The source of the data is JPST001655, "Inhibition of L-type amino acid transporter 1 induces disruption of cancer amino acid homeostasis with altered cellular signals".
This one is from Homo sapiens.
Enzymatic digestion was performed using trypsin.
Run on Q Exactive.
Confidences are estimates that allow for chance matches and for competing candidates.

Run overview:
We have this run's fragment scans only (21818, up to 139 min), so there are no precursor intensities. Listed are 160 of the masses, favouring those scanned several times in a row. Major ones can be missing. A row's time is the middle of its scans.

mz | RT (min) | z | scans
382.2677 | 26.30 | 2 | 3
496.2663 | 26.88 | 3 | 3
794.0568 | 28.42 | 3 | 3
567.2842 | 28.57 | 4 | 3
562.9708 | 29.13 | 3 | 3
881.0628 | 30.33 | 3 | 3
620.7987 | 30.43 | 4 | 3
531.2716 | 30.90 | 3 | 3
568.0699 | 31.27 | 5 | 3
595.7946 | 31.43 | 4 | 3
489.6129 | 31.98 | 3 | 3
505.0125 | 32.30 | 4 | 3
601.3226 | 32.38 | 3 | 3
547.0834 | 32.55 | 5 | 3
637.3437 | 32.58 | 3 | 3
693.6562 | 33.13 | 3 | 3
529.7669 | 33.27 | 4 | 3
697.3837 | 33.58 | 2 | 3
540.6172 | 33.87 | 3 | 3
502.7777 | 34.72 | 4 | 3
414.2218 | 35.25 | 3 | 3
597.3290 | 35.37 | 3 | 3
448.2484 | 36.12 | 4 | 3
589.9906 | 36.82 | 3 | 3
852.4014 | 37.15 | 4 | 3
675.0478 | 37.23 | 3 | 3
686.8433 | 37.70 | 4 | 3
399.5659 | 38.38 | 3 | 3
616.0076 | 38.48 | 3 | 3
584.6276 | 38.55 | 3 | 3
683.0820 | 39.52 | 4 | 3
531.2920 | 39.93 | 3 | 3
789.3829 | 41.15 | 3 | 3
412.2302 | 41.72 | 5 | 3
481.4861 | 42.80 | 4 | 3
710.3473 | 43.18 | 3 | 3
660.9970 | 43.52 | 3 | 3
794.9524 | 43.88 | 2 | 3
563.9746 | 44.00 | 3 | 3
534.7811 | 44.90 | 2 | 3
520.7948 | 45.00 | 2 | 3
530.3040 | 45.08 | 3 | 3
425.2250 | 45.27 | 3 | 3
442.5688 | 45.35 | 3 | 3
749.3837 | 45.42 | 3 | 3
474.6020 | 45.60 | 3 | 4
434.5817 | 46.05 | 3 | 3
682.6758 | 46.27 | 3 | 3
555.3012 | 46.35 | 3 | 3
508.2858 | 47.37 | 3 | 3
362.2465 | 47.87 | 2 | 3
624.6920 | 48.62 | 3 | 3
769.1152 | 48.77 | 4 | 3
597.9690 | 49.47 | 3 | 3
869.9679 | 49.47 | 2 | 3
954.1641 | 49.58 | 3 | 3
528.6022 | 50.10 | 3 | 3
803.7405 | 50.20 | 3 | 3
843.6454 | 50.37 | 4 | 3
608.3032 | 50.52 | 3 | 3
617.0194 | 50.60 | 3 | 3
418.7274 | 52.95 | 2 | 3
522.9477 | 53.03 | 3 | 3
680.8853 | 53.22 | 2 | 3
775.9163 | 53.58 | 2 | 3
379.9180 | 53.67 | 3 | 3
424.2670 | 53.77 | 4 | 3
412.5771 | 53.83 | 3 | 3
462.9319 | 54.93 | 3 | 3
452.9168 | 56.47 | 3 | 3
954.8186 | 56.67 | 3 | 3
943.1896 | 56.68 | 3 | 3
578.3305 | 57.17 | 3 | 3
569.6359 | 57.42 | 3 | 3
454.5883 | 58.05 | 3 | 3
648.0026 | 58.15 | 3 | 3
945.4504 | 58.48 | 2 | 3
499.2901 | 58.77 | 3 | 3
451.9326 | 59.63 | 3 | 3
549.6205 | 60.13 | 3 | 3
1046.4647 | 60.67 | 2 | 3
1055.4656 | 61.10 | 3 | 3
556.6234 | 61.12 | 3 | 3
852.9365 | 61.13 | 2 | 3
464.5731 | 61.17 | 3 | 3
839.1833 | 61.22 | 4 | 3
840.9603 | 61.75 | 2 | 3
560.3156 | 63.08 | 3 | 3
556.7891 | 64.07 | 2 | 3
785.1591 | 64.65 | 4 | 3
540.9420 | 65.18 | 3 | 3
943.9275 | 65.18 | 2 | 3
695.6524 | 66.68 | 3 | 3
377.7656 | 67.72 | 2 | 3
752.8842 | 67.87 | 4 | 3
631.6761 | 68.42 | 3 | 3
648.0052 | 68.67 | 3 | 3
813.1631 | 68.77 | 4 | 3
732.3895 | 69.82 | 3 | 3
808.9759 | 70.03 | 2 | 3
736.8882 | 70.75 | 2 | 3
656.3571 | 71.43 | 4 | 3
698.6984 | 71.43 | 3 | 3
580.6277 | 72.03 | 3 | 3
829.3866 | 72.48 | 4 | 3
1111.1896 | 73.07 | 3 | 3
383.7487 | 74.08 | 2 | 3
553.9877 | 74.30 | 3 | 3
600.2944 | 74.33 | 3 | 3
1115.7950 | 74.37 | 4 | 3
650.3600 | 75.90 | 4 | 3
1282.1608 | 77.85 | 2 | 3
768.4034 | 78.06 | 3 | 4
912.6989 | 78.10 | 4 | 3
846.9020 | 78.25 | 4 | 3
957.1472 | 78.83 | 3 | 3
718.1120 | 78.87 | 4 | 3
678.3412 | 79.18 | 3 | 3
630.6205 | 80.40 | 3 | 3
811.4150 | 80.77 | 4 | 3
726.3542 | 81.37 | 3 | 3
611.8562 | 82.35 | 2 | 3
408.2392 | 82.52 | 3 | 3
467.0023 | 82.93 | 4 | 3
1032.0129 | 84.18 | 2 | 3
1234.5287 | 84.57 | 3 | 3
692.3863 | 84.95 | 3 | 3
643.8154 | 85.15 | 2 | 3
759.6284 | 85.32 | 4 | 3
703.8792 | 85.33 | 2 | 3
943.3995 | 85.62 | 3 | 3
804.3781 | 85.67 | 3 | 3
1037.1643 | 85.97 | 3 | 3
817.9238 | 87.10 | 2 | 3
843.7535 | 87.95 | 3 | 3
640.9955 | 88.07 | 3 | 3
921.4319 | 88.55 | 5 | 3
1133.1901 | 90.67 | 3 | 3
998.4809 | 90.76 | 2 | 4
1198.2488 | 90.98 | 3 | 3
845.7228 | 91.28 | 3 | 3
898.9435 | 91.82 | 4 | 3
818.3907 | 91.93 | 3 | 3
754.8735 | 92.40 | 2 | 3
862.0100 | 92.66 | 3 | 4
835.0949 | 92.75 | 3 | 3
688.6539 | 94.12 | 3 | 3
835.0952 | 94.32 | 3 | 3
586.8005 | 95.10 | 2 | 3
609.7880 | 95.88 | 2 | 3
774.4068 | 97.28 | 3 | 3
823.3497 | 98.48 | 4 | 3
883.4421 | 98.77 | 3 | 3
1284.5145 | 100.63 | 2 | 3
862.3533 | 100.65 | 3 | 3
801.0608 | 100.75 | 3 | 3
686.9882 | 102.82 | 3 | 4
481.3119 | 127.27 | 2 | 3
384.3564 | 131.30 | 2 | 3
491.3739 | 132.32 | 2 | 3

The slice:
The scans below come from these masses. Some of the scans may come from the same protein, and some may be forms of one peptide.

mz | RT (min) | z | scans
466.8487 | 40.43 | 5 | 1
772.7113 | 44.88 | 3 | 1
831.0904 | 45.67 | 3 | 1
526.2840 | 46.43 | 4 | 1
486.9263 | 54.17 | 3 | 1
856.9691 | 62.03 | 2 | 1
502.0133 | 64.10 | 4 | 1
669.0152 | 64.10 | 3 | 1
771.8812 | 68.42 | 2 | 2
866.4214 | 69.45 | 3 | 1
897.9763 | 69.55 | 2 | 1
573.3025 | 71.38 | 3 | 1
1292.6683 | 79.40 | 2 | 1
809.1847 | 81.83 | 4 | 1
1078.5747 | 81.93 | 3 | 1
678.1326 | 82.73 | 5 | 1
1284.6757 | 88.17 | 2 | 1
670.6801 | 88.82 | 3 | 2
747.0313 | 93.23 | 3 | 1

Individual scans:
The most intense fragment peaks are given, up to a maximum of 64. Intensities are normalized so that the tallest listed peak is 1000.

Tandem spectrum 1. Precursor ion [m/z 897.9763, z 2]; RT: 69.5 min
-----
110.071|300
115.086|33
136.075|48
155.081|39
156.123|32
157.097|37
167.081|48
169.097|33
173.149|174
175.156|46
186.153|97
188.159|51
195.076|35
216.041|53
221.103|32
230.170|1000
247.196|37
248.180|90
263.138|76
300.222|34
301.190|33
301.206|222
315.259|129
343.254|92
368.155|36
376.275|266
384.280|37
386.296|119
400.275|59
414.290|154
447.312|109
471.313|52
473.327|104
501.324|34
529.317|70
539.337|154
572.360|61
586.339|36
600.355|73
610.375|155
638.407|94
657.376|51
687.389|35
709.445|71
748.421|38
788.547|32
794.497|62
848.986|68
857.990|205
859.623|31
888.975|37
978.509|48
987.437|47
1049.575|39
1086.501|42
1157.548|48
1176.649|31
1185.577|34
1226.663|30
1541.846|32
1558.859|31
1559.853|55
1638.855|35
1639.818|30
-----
Likeliest peptide: [+229.1629]-IGEGTY[+79.9663]GVVYK[+229.1629]A (99%)
Source protein: Cyclin-dependent kinase 2 (CDK2, P24941) (or a close relative)
Fragment annotation: Imm-Y = 136.075; Imm-Y(ph) = 216.041; intact tag = 230.170; a(1) = 315.259; b(1) = 343.254; b(2) = 400.275; y(2) = 447.312; a(3) = 501.324; b(3) = 529.317; b(4) = 586.339; y(3) = 610.375; b(5) = 687.389; y(4) = 709.445; p-H3PO4++ = 848.986; p-H2O++ = 888.975; b(7) = 987.437; b(8) = 1086.501; b(9) = 1185.577

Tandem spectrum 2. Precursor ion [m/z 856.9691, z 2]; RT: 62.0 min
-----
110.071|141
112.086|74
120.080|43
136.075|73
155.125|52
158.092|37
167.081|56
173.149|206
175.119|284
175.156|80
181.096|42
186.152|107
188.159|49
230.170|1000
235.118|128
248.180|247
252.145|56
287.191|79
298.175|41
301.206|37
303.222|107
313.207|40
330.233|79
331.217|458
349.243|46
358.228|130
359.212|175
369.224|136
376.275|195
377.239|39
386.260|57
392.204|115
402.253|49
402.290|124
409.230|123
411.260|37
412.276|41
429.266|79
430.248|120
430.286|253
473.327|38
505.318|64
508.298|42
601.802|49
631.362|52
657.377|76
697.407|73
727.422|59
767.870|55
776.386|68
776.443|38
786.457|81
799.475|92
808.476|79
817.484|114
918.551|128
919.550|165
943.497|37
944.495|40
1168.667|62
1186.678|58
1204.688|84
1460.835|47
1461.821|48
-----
Likeliest peptide: [+229.1629]-TVPST[+79.9663]PTLVVPHR (60%); or [+229.1629]-TVPS[+79.9663]TPTLVVPHR (35%)
Source protein: Nucleoprotein TPR (TPR, P12270)
Fragment annotation under the best match: Imm-H = 110.071; Imm-R-NH3 = 112.086; y(1)-NH3 = 158.092; y(1) = 175.119; intact tag = 230.170; a(1) = 303.222; b(1) = 331.217; y(3)-NH3 = 392.204; a(2) = 402.290; y(3) = 409.230; PTLV internal = 411.260; b(2)-H2O = 412.276; b(2) = 430.286; y(4) = 508.298; b(5)-H3PO4 = 697.407; y(8) = 918.551

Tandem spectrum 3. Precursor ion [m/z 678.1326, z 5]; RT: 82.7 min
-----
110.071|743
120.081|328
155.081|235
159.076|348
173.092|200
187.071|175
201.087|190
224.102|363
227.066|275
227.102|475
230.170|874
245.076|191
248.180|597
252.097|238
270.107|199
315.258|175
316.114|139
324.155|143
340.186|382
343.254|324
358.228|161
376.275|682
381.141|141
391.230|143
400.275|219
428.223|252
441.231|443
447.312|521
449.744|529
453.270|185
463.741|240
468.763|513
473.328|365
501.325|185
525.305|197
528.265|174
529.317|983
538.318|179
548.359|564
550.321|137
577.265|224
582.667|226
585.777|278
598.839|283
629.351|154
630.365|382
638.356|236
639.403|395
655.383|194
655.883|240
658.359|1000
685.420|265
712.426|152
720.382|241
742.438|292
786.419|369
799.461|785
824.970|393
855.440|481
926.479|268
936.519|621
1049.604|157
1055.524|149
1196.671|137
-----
Likeliest peptide: [+229.1629]-IGEEQS[+79.9663]AEDAEDGPPELLFIHGGHTAK[+229.1629] as its M+1 isotope (99%)
Source protein: Isoform 2 of Histone-binding protein RBBP7 (RBBP7, Q16576-2) (or a close relative)
Fragment annotation: Imm-H = 110.071; Imm-F = 120.081; GP internal = 155.081; GE-CO internal = 159.076; TA internal = 173.092; GE internal = 187.071; AE internal = 201.087; ED-H2O internal = 227.066; PE internal = 227.102; intact tag = 230.170; ED internal = 245.076; DGP internal = 270.107; a(1) = 315.258; GEE internal = 316.114; PPE internal = 324.155; PEL internal = 340.186; b(1) = 343.254; y(1) = 376.275; y(6)-H2O++ = 391.230; b(2) = 400.275; y(2) = 447.312; PELL internal = 453.270; y(7)++ = 468.763; a(3) = 501.325; y(8)++ = 525.305; b(3) = 529.317; y(3) = 548.359; y(13)+++ = 550.321; y(14)+++ = 582.667; y(9)++ = 598.839; a(4) = 630.365; y(10)++ = 655.383; y(10)++ iso1 = 655.883; b(4) = 658.359; y(4) = 685.420; y(5) = 742.438; b(5) = 786.419; y(6) = 799.461; y(13)++ = 824.970; b(6)-H3PO4 = 855.440; b(7)-H3PO4 = 926.479; y(7) = 936.519; y(8) = 1049.604; b(8)-H3PO4 = 1055.524; y(9) = 1196.671

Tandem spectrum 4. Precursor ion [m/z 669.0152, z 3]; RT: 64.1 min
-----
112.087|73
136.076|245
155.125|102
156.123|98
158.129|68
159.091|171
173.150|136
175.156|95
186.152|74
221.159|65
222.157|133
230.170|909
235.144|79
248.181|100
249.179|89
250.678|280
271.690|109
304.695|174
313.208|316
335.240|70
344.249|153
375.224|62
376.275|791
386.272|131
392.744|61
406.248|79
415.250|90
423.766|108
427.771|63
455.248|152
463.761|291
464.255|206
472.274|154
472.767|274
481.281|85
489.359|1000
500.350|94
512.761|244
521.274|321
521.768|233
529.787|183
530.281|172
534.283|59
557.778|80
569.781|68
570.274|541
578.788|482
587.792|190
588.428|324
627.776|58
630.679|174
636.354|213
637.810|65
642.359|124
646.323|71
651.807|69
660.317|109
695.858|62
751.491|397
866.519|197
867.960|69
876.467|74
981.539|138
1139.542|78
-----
Likeliest peptide: [+229.1629]-RRT[+79.9663]WDDDYVLK[+229.1629] (99%)
Source protein: E3 ubiquitin-protein ligase HECTD1 (HECTD1, Q9ULT8)
Fragment annotation: Imm-R-NH3 = 112.087; Imm-Y = 136.076; Imm-W = 159.091; intact tag = 230.170; b(2)++ = 271.690; b(3)-H3PO4++ = 313.208; y(1) = 376.275; b(1) = 386.272; b(4)-H3PO4++ = 406.248; b(5)-H3PO4++ = 463.761; y(2) = 489.359; b(6)-H3PO4++ = 521.274; b(7)-H3PO4++ = 578.788; y(3) = 588.428; b(7)++ = 627.776; p-H3PO4+++ = 636.354; b(8)-H3PO4++ = 660.317; y(4) = 751.491; y(5) = 866.519; y(6) = 981.539

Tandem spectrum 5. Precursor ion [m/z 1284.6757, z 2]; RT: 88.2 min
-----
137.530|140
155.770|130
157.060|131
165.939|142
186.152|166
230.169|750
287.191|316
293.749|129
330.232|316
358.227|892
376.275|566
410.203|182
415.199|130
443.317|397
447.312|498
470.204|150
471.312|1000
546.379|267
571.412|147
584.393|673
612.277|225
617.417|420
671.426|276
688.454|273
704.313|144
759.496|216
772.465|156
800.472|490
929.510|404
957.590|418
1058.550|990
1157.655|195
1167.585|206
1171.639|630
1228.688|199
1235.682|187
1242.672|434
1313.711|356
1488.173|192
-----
Likeliest peptide: [+229.1629]-GAILSEEELAAMS[+79.9663]PTAAAVAK[+229.1629] (99%)
Source protein: Nucleoprotein TPR (TPR, P12270)
Fragment annotation: intact tag = 230.169; b(1) = 287.191; a(2) = 330.232; b(2) = 358.227; y(1) = 376.275; a(3) = 443.317; y(2) = 447.312; b(3) = 471.312; y(3) = 546.379; b(4) = 584.393; y(4) = 617.417; b(5) = 671.426; y(5) = 688.454; y(6) = 759.496; b(6) = 800.472; b(7) = 929.510; y(8) = 957.590; b(8) = 1058.550; y(10)-H3PO4 = 1157.655; b(9) = 1171.639; y(11)-H3PO4 = 1228.688; p-H3PO4++ = 1235.682; b(10) = 1242.672; b(11) = 1313.711

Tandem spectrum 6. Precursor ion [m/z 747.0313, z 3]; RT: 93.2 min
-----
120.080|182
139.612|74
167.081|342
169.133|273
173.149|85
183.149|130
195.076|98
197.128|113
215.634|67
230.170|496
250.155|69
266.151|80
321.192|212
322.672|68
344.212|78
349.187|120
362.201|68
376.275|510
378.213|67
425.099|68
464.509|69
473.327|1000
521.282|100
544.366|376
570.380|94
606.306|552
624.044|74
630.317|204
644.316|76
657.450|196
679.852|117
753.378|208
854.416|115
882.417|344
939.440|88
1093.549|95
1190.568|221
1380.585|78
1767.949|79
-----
Likeliest peptide: [+229.1629]-NFDFEGS[+79.9663]LS[+79.9663]PVIAPK[+229.1629] (99%)
Source protein: Anaphase-promoting complex subunit 1 (ANAPC1, Q9H1A4)
Fragment annotation: Imm-F = 120.080; PV-CO internal = 169.133; PV internal = 197.128; intact tag = 230.170; b(1) = 344.212; y(1) = 376.275; y(2) = 473.327; y(3) = 544.366; b(3) = 606.306; y(4) = 657.450; b(4) = 753.378; b(5) = 882.417; b(6) = 939.440

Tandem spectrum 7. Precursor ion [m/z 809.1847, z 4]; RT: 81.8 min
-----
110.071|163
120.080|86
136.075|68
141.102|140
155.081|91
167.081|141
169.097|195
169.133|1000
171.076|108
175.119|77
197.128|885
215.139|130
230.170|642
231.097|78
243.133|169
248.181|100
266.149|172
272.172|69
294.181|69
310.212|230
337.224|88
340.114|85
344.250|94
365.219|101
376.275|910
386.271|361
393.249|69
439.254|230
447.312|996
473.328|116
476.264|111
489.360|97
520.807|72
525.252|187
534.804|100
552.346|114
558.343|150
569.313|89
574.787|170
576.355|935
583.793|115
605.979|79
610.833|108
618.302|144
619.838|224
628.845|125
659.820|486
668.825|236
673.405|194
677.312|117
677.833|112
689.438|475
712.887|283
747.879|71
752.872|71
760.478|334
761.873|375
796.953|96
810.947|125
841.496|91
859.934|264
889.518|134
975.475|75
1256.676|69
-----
Likeliest peptide: [+229.1629]-RPSTSQT[+79.9663]VSTPAPVPVIESTEAIEAK[+229.1629] (30%); or [+229.1629]-RPSTS[+79.9663]QTVSTPAPVPVIESTEAIEAK[+229.1629] (25%); or [+229.1629]-RPS[+79.9663]TSQTVSTPAPVPVIESTEAIEAK[+229.1629] (15%); or [+229.1629]-RPST[+79.9663]SQTVSTPAPVPVIESTEAIEAK[+229.1629] (10%)
Source protein: Nucleoprotein TPR (TPR, P12270)
Fragment annotation under the best match: PA-CO internal = 141.102; PA internal = 169.097; PV-CO internal = 169.133; PV internal = 197.128; IE-CO internal = 215.139; intact tag = 230.170; TE internal = 231.097; IE internal = 243.133; PAP internal = 266.149; PVP internal = 294.181; PVI internal = 310.212; PAPV internal = 365.219; y(1) = 376.275; b(1) = 386.271; PVPV internal = 393.249; PVIE internal = 439.254; y(2) = 447.312; b(7)-H2O++ = 525.252; b(8)-H3PO4++ = 534.804; b(3)-H2O = 552.346; y(3)-H2O = 558.343; b(8)-H2O++ = 574.787; y(3) = 576.355; b(8)++ = 583.793; b(9)-H2O++ = 618.302; b(10)-H3PO4++ = 628.845; b(10)-H2O++ = 668.825; b(10)++ = 677.833; y(4) = 689.438; b(12)-H3PO4++ = 712.887; b(12)-H2O++ = 752.872; y(5) = 760.478; b(12)++ = 761.873; b(14)-H3PO4++ = 810.947; b(14)++ = 859.934; y(6) = 889.518; b(10)-H3PO4 = 1256.676

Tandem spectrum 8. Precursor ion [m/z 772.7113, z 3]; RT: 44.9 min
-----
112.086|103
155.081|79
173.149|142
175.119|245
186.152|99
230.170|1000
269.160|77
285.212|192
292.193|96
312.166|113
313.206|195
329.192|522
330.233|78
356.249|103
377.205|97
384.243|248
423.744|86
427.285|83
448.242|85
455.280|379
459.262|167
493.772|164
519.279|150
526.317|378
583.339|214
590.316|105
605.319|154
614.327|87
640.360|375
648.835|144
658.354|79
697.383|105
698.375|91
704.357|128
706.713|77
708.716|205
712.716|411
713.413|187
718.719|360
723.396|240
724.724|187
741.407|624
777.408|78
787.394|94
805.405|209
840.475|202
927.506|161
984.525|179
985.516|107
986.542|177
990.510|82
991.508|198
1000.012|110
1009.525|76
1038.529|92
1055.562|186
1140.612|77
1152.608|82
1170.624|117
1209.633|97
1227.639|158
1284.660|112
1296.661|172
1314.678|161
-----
Likeliest peptide: [+229.1629]-M[+15.9949]AAAGGTVSGPSS[+79.9663]AC[+57.0215]K[+229.1629]PGR (95%)
Source protein: E3 ubiquitin-protein ligase HECTD1 (HECTD1, Q9ULT8)
Fragment annotation: Imm-R-NH3 = 112.086; y(1) = 175.119; intact tag = 230.170; y(3)-NH3 = 312.166; y(3) = 329.192; b(1) = 377.205; b(2)-CH4SO = 384.243; y(5)++ = 423.744; b(2) = 448.242; b(3)-CH4SO = 455.280; y(6)++ = 459.262; y(7)-H3PO4++ = 493.772; b(3) = 519.279; b(4)-CH4SO = 526.317; b(5)-CH4SO = 583.339; b(4) = 590.316; y(10)-H3PO4++ = 614.327; b(6)-CH4SO = 640.360; b(6) = 704.357; b(7)-CH4SO = 741.407; a(7) = 777.408; b(7)-H2O = 787.394; b(7) = 805.405; b(8)-CH4SO = 840.475; b(9)-CH4SO = 927.506; b(10)-CH4SO = 984.525; y(7)-H3PO4 = 986.542; b(9) = 991.508; y(9)-H3PO4 = 1170.624; y(10)-H3PO4 = 1227.639; y(11)-H3PO4 = 1314.678

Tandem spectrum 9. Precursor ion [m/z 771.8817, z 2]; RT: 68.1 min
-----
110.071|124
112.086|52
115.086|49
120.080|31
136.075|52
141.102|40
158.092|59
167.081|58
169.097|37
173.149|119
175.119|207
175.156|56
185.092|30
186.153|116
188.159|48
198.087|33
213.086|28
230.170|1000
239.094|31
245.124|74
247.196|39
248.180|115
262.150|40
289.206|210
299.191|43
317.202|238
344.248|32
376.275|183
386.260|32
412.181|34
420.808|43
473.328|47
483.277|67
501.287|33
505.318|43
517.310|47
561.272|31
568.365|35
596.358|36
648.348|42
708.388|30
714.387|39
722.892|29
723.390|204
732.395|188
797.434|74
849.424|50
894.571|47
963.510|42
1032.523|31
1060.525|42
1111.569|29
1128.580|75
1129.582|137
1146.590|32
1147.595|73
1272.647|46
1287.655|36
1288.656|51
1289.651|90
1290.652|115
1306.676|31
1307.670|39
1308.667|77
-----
Likeliest peptide: [+229.1629]-S[+79.9663]PSISNMAALSR (60%); or [+229.1629]-SPS[+79.9663]ISNMAALSR (30%); or [+229.1629]-SPSIS[+79.9663]NMAALSR (5%)
Source protein: Anaphase-promoting complex subunit 1 (ANAPC1, Q9H1A4)
Fragment annotation under the best match: Imm-R-NH3 = 112.086; y(1)-NH3 = 158.092; y(1) = 175.119; intact tag = 230.170; y(2)-NH3 = 245.124; y(2) = 262.150; b(3)-H3PO4 = 483.277; y(5) = 517.310; b(4)-H3PO4 = 596.358; y(6) = 648.348; p-H3PO4++ = 722.892; b(6)-H3PO4 = 797.434; y(8) = 849.424; y(11)-H2O = 1128.580; y(11) = 1146.590

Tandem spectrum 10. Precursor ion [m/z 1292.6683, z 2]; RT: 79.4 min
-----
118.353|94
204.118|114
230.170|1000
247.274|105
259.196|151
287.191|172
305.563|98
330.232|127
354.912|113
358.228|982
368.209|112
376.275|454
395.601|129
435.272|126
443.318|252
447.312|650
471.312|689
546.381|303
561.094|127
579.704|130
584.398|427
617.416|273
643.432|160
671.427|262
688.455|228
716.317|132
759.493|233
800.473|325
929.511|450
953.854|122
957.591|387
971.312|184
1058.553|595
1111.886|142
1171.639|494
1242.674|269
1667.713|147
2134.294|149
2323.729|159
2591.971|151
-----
Compared with scan 5, the neutral mass is about 15.99 Da heavier. The peaks in common include scan 5's b(10), y(1), y(2), y(3), y(4), y(5), y(6) and y(8).
Likeliest peptide: [+229.1629]-GAILSEEELAAM[+15.9949]S[+79.9663]PTAAAVAK[+229.1629] (99%)
Source protein: Nucleoprotein TPR (TPR, P12270)
Fragment annotation: intact tag = 230.170; a(1) = 259.196; b(1) = 287.191; a(2) = 330.232; b(2) = 358.228; y(1) = 376.275; a(3) = 443.318; y(2) = 447.312; b(3) = 471.312; y(3) = 546.381; b(4) = 584.398; y(4) = 617.416; a(5) = 643.432; b(5) = 671.427; y(5) = 688.455; y(6) = 759.493; b(6) = 800.473; b(7) = 929.511; y(8) = 957.591; b(8) = 1058.553; b(9) = 1171.639; b(10) = 1242.674

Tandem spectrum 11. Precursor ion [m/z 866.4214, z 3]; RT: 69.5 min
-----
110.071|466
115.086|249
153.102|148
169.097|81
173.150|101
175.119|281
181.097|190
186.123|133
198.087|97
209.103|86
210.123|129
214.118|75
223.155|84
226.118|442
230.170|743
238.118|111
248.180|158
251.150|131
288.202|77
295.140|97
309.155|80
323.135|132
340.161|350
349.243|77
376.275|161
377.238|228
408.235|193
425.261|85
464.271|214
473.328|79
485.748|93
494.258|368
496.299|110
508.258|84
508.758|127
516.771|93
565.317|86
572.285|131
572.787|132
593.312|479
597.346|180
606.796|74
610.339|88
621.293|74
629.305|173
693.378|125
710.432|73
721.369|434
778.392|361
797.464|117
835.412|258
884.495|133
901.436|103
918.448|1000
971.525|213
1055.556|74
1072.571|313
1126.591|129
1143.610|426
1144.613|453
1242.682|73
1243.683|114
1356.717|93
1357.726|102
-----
Likeliest peptide: [+229.1629]-FSEQGGT[+79.9663]PQNVATSSSLTAHLR (99%)
Source protein: Anaphase-promoting complex subunit 1 (ANAPC1, Q9H1A4)
Fragment annotation: Imm-H = 110.071; y(1) = 175.119; NV-CO internal = 186.123; AH internal = 209.103; NV internal = 214.118; HL-CO internal = 223.155; PQ internal = 226.118; intact tag = 230.170; HL internal = 251.150; y(2) = 288.202; PQN internal = 340.161; a(1) = 349.243; b(1) = 377.238; y(3)-NH3 = 408.235; y(3) = 425.261; b(2) = 464.271; y(4) = 496.299; a(3) = 565.317; b(3) = 593.312; y(5) = 597.346; a(4) = 693.378; y(6) = 710.432; b(4) = 721.369; b(5) = 778.392; y(7) = 797.464; b(6) = 835.412; y(8) = 884.495; y(17)-H2O++ = 901.436; b(7)-H3PO4 = 918.448; y(9) = 971.525; y(10)-NH3 = 1055.556; y(10) = 1072.571; y(11)-NH3 = 1126.591; y(11) = 1143.610; y(11) iso1 = 1144.613; y(12) = 1242.682; y(13) = 1356.717; y(13) iso1 = 1357.726

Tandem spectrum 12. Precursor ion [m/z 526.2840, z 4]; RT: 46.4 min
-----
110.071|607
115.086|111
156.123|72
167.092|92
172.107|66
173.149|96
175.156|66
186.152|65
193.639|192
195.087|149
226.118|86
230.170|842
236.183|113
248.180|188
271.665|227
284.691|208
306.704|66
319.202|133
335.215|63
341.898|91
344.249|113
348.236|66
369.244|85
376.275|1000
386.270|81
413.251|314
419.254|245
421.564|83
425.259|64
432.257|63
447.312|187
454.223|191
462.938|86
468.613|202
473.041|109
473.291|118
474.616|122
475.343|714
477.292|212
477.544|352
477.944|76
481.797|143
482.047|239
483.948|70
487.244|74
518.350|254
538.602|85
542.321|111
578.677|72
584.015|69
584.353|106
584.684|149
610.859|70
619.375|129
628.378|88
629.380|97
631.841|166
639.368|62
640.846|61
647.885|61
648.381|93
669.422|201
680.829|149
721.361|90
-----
Likeliest peptide: [+229.1629]-RLS[+79.9663]S[+79.9663]GK[+229.1629]ADGHVK[+229.1629] (99%)
Source protein: Triple functional domain protein (TRIO, O75962)
Fragment annotation: Imm-H = 110.071; b(1)++ = 193.639; intact tag = 230.170; b(3)-H3PO4++ = 284.691; y(3)++ = 306.704; y(4)++ = 335.215; y(1) = 376.275; b(1) = 386.270; y(2) = 475.343; y(4) = 669.422

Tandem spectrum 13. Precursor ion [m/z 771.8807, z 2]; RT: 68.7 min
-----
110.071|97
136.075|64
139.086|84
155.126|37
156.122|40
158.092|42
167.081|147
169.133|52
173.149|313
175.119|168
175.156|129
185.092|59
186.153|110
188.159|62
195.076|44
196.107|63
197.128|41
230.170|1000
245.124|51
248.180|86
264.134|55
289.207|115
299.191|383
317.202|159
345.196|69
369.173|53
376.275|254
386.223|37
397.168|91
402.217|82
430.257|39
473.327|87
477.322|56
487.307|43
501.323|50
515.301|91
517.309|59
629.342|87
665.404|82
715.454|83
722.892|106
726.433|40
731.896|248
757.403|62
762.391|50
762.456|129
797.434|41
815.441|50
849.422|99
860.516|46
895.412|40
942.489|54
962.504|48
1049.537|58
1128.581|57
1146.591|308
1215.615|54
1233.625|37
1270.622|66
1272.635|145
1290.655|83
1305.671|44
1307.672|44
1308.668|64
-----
Likeliest peptide: [+229.1629]-S[+79.9663]PSISNMAALSR (99%)
Source protein: Anaphase-promoting complex subunit 1 (ANAPC1, Q9H1A4)
Fragment annotation: y(1)-NH3 = 158.092; y(1) = 175.119; intact tag = 230.170; y(2)-NH3 = 245.124; a(1) = 369.173; b(1) = 397.168; y(5) = 517.309; p-H3PO4++ = 722.892; y(7) = 762.391; b(6)-H3PO4 = 797.434; y(8) = 849.422; b(6) = 895.412; y(9) = 962.504; y(10) = 1049.537; y(11)-H2O = 1128.581; y(11) = 1146.591

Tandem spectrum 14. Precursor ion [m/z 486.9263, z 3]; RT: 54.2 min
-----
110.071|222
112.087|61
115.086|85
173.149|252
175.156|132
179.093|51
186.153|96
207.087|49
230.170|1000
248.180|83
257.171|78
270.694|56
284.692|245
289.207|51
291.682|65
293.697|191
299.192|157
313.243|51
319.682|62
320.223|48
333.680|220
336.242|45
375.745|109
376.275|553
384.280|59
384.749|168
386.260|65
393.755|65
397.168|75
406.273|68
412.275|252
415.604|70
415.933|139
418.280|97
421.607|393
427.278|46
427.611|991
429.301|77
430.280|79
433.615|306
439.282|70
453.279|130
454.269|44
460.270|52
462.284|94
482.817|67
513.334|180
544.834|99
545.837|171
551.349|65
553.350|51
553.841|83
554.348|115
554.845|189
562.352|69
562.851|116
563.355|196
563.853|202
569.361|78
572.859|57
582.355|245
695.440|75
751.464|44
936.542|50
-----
Likeliest peptide: [+229.1629]-S[+79.9663]LRLS[+79.9663]HK[+229.1629] (95%)
Source protein: Rho guanine nucleotide exchange factor TIAM1 (TIAM1, Q13009)
Fragment annotation: Imm-H = 110.071; Imm-R-NH3 = 112.087; intact tag = 230.170; y(2)++ = 257.171; b(3)-H3PO4++ = 284.692; y(3)-H3PO4++ = 291.682; b(3)++ = 333.680; y(1) = 376.275; b(1) = 397.168; b(2)-H3PO4 = 412.275; p-H3PO4+++ = 454.269; y(6)-H3PO4++ = 482.817; y(2) = 513.334; y(3)-H3PO4 = 582.355; y(4)-H3PO4 = 695.440

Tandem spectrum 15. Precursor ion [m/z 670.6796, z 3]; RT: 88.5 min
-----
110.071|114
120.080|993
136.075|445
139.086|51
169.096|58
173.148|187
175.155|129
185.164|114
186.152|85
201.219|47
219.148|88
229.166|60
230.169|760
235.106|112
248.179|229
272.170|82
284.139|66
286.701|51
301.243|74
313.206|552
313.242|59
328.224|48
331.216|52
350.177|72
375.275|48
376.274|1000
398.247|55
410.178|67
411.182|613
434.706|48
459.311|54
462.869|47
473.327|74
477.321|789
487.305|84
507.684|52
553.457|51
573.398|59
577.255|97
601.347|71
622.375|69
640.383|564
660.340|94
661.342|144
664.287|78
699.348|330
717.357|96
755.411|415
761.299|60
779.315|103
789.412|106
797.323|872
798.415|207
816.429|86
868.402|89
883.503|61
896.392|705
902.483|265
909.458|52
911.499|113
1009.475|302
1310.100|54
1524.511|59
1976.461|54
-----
Likeliest peptide: [+229.1629]-T[+79.9663]PSSDVLVFDYTK[+229.1629] (95%)
Source protein: Isoform 2 of Histone-binding protein RBBP7 (RBBP7, Q16576-2) (or a close relative)
Fragment annotation: Imm-F = 120.080; Imm-Y = 136.075; intact tag = 230.169; y(1) = 376.274; b(1) = 411.182; y(2)-H2O = 459.311; y(2) = 477.321; b(3)-H2O = 577.255; y(3)-H2O = 622.375; y(3) = 640.383; b(4)-H2O = 664.287; b(5)-H3PO4 = 699.348; y(4) = 755.411; b(5)-H2O = 779.315; b(5) = 797.323; b(6)-H3PO4 = 798.415; a(6) = 868.402; b(6) = 896.392; y(5) = 902.483; b(7)-H3PO4 = 911.499; b(7) = 1009.475

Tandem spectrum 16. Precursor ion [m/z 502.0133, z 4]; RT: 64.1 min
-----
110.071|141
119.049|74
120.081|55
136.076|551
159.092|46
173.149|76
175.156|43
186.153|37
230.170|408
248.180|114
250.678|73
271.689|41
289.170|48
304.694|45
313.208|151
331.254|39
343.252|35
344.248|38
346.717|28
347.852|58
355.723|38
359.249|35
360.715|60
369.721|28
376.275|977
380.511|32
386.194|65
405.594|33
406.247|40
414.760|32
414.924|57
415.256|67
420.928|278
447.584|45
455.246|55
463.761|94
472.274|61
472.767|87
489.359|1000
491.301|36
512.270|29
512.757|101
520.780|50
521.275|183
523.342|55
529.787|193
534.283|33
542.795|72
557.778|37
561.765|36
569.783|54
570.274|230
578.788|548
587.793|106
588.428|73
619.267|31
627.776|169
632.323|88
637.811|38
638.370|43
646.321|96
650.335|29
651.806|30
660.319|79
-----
The same neutral mass as scan 4, in a different charge state and at about the same time. The peaks in common include scan 4's b(2)++, b(7)++, y(1), y(2) and y(3).
Likeliest peptide: [+229.1629]-RRT[+79.9663]WDDDYVLK[+229.1629] (99%)
Source protein: E3 ubiquitin-protein ligase HECTD1 (HECTD1, Q9ULT8)
Fragment annotation: Imm-Y = 136.076; Imm-W = 159.092; intact tag = 230.170; b(2)++ = 271.689; b(3)-H3PO4++ = 313.208; y(1)-NH3 = 359.249; y(1) = 376.275; b(6)+++ = 380.511; b(4)-H3PO4++ = 406.247; b(5)-H3PO4++ = 463.761; y(2) = 489.359; b(6)-H3PO4++ = 521.275; b(7)-H3PO4++ = 578.788; y(3) = 588.428; b(7)-NH3++ = 619.267; b(7)++ = 627.776; b(8)-H3PO4++ = 660.319

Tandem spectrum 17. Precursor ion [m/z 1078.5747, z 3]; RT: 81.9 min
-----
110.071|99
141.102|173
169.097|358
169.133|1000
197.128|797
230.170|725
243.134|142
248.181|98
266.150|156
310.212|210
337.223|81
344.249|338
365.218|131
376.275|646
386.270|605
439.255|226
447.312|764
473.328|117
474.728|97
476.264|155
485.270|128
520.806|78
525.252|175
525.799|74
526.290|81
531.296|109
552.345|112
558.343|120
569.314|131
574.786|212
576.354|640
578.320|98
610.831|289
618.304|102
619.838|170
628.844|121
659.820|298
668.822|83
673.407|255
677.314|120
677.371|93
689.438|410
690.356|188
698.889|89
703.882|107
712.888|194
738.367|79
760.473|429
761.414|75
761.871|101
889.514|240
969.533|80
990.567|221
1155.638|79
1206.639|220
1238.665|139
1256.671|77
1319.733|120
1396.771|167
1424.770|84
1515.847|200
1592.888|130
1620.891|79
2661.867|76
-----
Likeliest peptide: [+229.1629]-RPSTSQT[+79.9663]VSTPAPVPVIESTEAIEAK[+229.1629] (40%); or [+229.1629]-RPS[+79.9663]TSQTVSTPAPVPVIESTEAIEAK[+229.1629] (20%); or [+229.1629]-RPSTS[+79.9663]QTVSTPAPVPVIESTEAIEAK[+229.1629] (20%); or [+229.1629]-RPST[+79.9663]SQTVSTPAPVPVIESTEAIEAK[+229.1629] (10%)
Source protein: Nucleoprotein TPR (TPR, P12270)
Fragment annotation under the best match: PA-CO internal = 141.102; PA internal = 169.097; PV-CO internal = 169.133; PV internal = 197.128; intact tag = 230.170; IE internal = 243.134; PAP internal = 266.150; PVI internal = 310.212; PAPV internal = 365.218; y(1) = 376.275; b(1) = 386.270; PVIE internal = 439.255; y(2) = 447.312; b(7)-H3PO4++ = 485.270; b(7)-H2O++ = 525.252; PVIES internal = 526.290; b(3)-H2O = 552.345; y(3)-H2O = 558.343; b(8)-H2O++ = 574.786; y(3) = 576.354; b(9)-H3PO4++ = 578.320; b(9)-H2O++ = 618.304; b(10)-H3PO4++ = 628.844; b(10)-H2O++ = 668.822; b(11)-H3PO4++ = 677.371; y(4) = 689.438; b(12)-H3PO4++ = 712.888; y(5) = 760.473; b(13)-H3PO4++ = 761.414; b(12)++ = 761.871; y(6) = 889.514; b(7)-H3PO4 = 969.533; y(7) = 990.567; b(9)-H3PO4 = 1155.638; y(9) = 1206.639; b(10)-H3PO4 = 1256.671; y(10) = 1319.733; b(12)-H3PO4 = 1424.770; y(12) = 1515.847; b(14)-H3PO4 = 1620.891

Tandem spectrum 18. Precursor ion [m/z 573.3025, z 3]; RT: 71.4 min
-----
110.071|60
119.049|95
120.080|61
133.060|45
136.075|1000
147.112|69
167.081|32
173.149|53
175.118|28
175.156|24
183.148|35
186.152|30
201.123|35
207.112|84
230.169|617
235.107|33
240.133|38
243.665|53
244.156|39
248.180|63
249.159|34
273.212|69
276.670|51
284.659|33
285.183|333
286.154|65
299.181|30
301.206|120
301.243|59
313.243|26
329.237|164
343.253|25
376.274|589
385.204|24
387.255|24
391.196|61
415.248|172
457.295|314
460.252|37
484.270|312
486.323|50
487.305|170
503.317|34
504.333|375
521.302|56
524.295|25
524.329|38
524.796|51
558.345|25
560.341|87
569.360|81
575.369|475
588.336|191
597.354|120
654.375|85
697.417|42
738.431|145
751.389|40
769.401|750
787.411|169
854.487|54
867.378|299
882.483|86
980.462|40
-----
Likeliest peptide: [+229.1629]-ANS[+79.9663]LGDLYAQK[+229.1629] (99%)
Source protein: Rho guanine nucleotide exchange factor TIAM1 (TIAM1, Q13009)
Fragment annotation: Imm-Y = 136.075; YA-CO internal = 207.112; intact tag = 230.169; YA internal = 235.107; y(2)-NH3++ = 244.156; a(1) = 273.212; b(1) = 301.206; y(1) = 376.274; a(2) = 387.255; b(2) = 415.248; b(3)-H3PO4 = 484.270; y(2)-H2O = 486.323; y(2)-NH3 = 487.305; y(2) = 504.333; y(3)-NH3 = 558.345; y(3) = 575.369; b(4)-H3PO4 = 597.354; b(5)-H3PO4 = 654.375; y(4) = 738.431; b(6)-H3PO4 = 769.401; b(6) = 867.378; b(7)-H3PO4 = 882.483; b(7) = 980.462

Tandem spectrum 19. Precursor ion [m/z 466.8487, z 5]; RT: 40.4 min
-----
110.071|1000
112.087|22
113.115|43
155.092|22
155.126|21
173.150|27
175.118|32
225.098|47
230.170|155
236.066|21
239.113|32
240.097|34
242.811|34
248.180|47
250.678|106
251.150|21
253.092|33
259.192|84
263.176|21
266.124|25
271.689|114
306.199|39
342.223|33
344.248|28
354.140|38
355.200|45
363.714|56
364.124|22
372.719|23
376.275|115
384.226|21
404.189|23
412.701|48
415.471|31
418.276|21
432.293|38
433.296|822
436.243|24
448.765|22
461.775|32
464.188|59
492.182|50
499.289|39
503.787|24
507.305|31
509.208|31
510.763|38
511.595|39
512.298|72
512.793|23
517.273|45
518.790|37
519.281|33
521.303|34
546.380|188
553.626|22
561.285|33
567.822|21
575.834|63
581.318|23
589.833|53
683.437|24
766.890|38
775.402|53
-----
Likeliest peptide: [+229.1629]-RRS[+79.9663]DLTTHQQDHLGK[+229.1629] (95%)
Source protein: Zinc finger protein 691 (ZNF691, Q5VV52)
Fragment annotation: Imm-H = 110.071; Imm-R-NH3 = 112.087; DH-CO internal = 225.098; intact tag = 230.170; TH internal = 239.113; HL internal = 251.150; DH internal = 253.092; b(2)-NH3++ = 263.176; HQ internal = 266.124; b(2)++ = 271.689; b(3)-H3PO4++ = 306.199; y(4)++ = 342.223; b(4)-H3PO4++ = 363.714; y(1) = 376.275; b(4)-NH3++ = 404.189; b(4)++ = 412.701; y(2) = 433.296; HQQD internal = 509.208; b(6)-H2O++ = 510.763; y(7)-H2O++ = 518.790; y(7)-NH3++ = 519.281; b(7)-H3PO4++ = 521.303; y(3) = 546.380; b(7)-H2O++ = 561.285; b(8)-H3PO4++ = 589.833; y(4) = 683.437; b(11)-H3PO4++ = 775.402

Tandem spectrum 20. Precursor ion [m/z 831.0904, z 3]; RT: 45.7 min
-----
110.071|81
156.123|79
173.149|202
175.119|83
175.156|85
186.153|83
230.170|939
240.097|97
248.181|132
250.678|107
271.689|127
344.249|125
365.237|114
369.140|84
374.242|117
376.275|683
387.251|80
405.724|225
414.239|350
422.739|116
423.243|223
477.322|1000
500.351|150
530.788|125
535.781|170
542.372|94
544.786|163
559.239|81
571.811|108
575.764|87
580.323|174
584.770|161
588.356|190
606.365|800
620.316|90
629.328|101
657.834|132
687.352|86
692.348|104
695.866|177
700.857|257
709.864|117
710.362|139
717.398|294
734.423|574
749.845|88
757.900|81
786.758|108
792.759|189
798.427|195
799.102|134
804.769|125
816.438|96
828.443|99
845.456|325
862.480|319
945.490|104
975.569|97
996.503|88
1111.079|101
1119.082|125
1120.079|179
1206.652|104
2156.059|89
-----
Likeliest peptide: [+229.1629]-RRSTDSSS[+79.9663]VSGSLQQETK[+229.1629] (60%); or [+229.1629]-RRSTDSS[+79.9663]SVSGSLQQETK[+229.1629] (25%); or [+229.1629]-RRSTDS[+79.9663]SSVSGSLQQETK[+229.1629] (10%)
Source protein: Caspase activity and apoptosis inhibitor 1 (CAAP1, Q9H8G2)
Fragment annotation under the best match: intact tag = 230.170; b(2)++ = 271.689; y(1) = 376.275; b(5)-H2O++ = 414.239; y(5)-H2O++ = 422.739; b(5)++ = 423.243; y(2) = 477.322; b(2) = 542.372; b(8)-H3PO4++ = 544.786; b(8)-H2O++ = 584.770; y(3)-H2O = 588.356; y(3) = 606.365; b(12)-H3PO4++ = 709.864; b(12)-H3PO4++ iso1 = 710.362; y(4)-NH3 = 717.398; y(4) = 734.423; b(12)-H2O++ = 749.845; p-H3PO4+++ = 798.427; b(5)-NH3 = 828.443; y(5)-NH3 = 845.456; y(5) = 862.480; y(6) = 975.569; y(9) = 1206.652

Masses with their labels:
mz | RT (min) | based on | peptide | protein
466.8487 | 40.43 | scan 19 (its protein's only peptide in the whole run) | [+229.1629]-RRS[+79.9663]DLTTHQQDHLGK[+229.1629] | ZNF691 (rests on one peptide)
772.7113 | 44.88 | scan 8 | [+229.1629]-M[+15.9949]AAAGGTVSGPSS[+79.9663]AC[+57.0215]K[+229.1629]PGR | HECTD1
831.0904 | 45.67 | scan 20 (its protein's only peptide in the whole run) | [+229.1629]-RRSTDSSS[+79.9663]VSGSLQQETK[+229.1629] (site uncertain) | CAAP1 (rests on one peptide)
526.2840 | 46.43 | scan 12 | [+229.1629]-RLS[+79.9663]S[+79.9663]GK[+229.1629]ADGHVK[+229.1629] | TRIO
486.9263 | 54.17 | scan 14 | [+229.1629]-S[+79.9663]LRLS[+79.9663]HK[+229.1629] | TIAM1
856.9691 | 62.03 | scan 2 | [+229.1629]-TVPST[+79.9663]PTLVVPHR (site uncertain) | TPR
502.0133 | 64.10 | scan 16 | [+229.1629]-RRT[+79.9663]WDDDYVLK[+229.1629] | HECTD1
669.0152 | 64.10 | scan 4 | [+229.1629]-RRT[+79.9663]WDDDYVLK[+229.1629] | HECTD1
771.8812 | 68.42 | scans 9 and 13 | [+229.1629]-S[+79.9663]PSISNMAALSR | ANAPC1
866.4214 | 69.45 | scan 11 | [+229.1629]-FSEQGGT[+79.9663]PQNVATSSSLTAHLR | ANAPC1
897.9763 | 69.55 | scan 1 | [+229.1629]-IGEGTY[+79.9663]GVVYK[+229.1629]A | CDK2 (or a close relative)
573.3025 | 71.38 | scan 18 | [+229.1629]-ANS[+79.9663]LGDLYAQK[+229.1629] | TIAM1
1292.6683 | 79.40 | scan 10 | [+229.1629]-GAILSEEELAAM[+15.9949]S[+79.9663]PTAAAVAK[+229.1629] | TPR
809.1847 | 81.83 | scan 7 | [+229.1629]-RPSTSQT[+79.9663]VSTPAPVPVIESTEAIEAK[+229.1629] (site uncertain) | TPR
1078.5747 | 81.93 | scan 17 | [+229.1629]-RPSTSQT[+79.9663]VSTPAPVPVIESTEAIEAK[+229.1629] (site uncertain) | TPR
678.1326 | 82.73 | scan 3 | [+229.1629]-IGEEQS[+79.9663]AEDAEDGPPELLFIHGGHTAK[+229.1629] as its M+1 isotope | RBBP7 (or a close relative)
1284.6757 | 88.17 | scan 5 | [+229.1629]-GAILSEEELAAMS[+79.9663]PTAAAVAK[+229.1629] | TPR
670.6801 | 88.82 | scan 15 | [+229.1629]-T[+79.9663]PSSDVLVFDYTK[+229.1629] | RBBP7 (or a close relative)
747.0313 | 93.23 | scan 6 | [+229.1629]-NFDFEGS[+79.9663]LS[+79.9663]PVIAPK[+229.1629] | ANAPC1

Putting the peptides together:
- Scans 2, 5, 7, 10 and 17: 3 peptides of Nucleoprotein TPR (TPR, P12270). These scans cover residues 367-387, 644-669 and 2133-2145 of its 2363 residues.
- Scans 3 and 15: 2 peptides of Isoform 2 of Histone-binding protein RBBP7 (RBBP7, Q16576-2). These scans cover residues 187-199 and 393-419 of its 469 residues. Each could also come from a close relative.
- Scans 4, 8 and 16: 2 peptides of E3 ubiquitin-protein ligase HECTD1 (HECTD1, Q9ULT8). These scans cover residues 240-258 and 1758-1768 of its 2610 residues.
- Scans 6, 9, 11 and 13: 3 peptides of Anaphase-promoting complex subunit 1 (ANAPC1, Q9H1A4). These scans cover residues 285-306, 341-352 and 680-694 of its 1944 residues.
- Scans 14 and 18: 2 peptides of Rho guanine nucleotide exchange factor TIAM1 (TIAM1, Q13009). These scans cover residues 29-35 and 229-239 of its 1591 residues.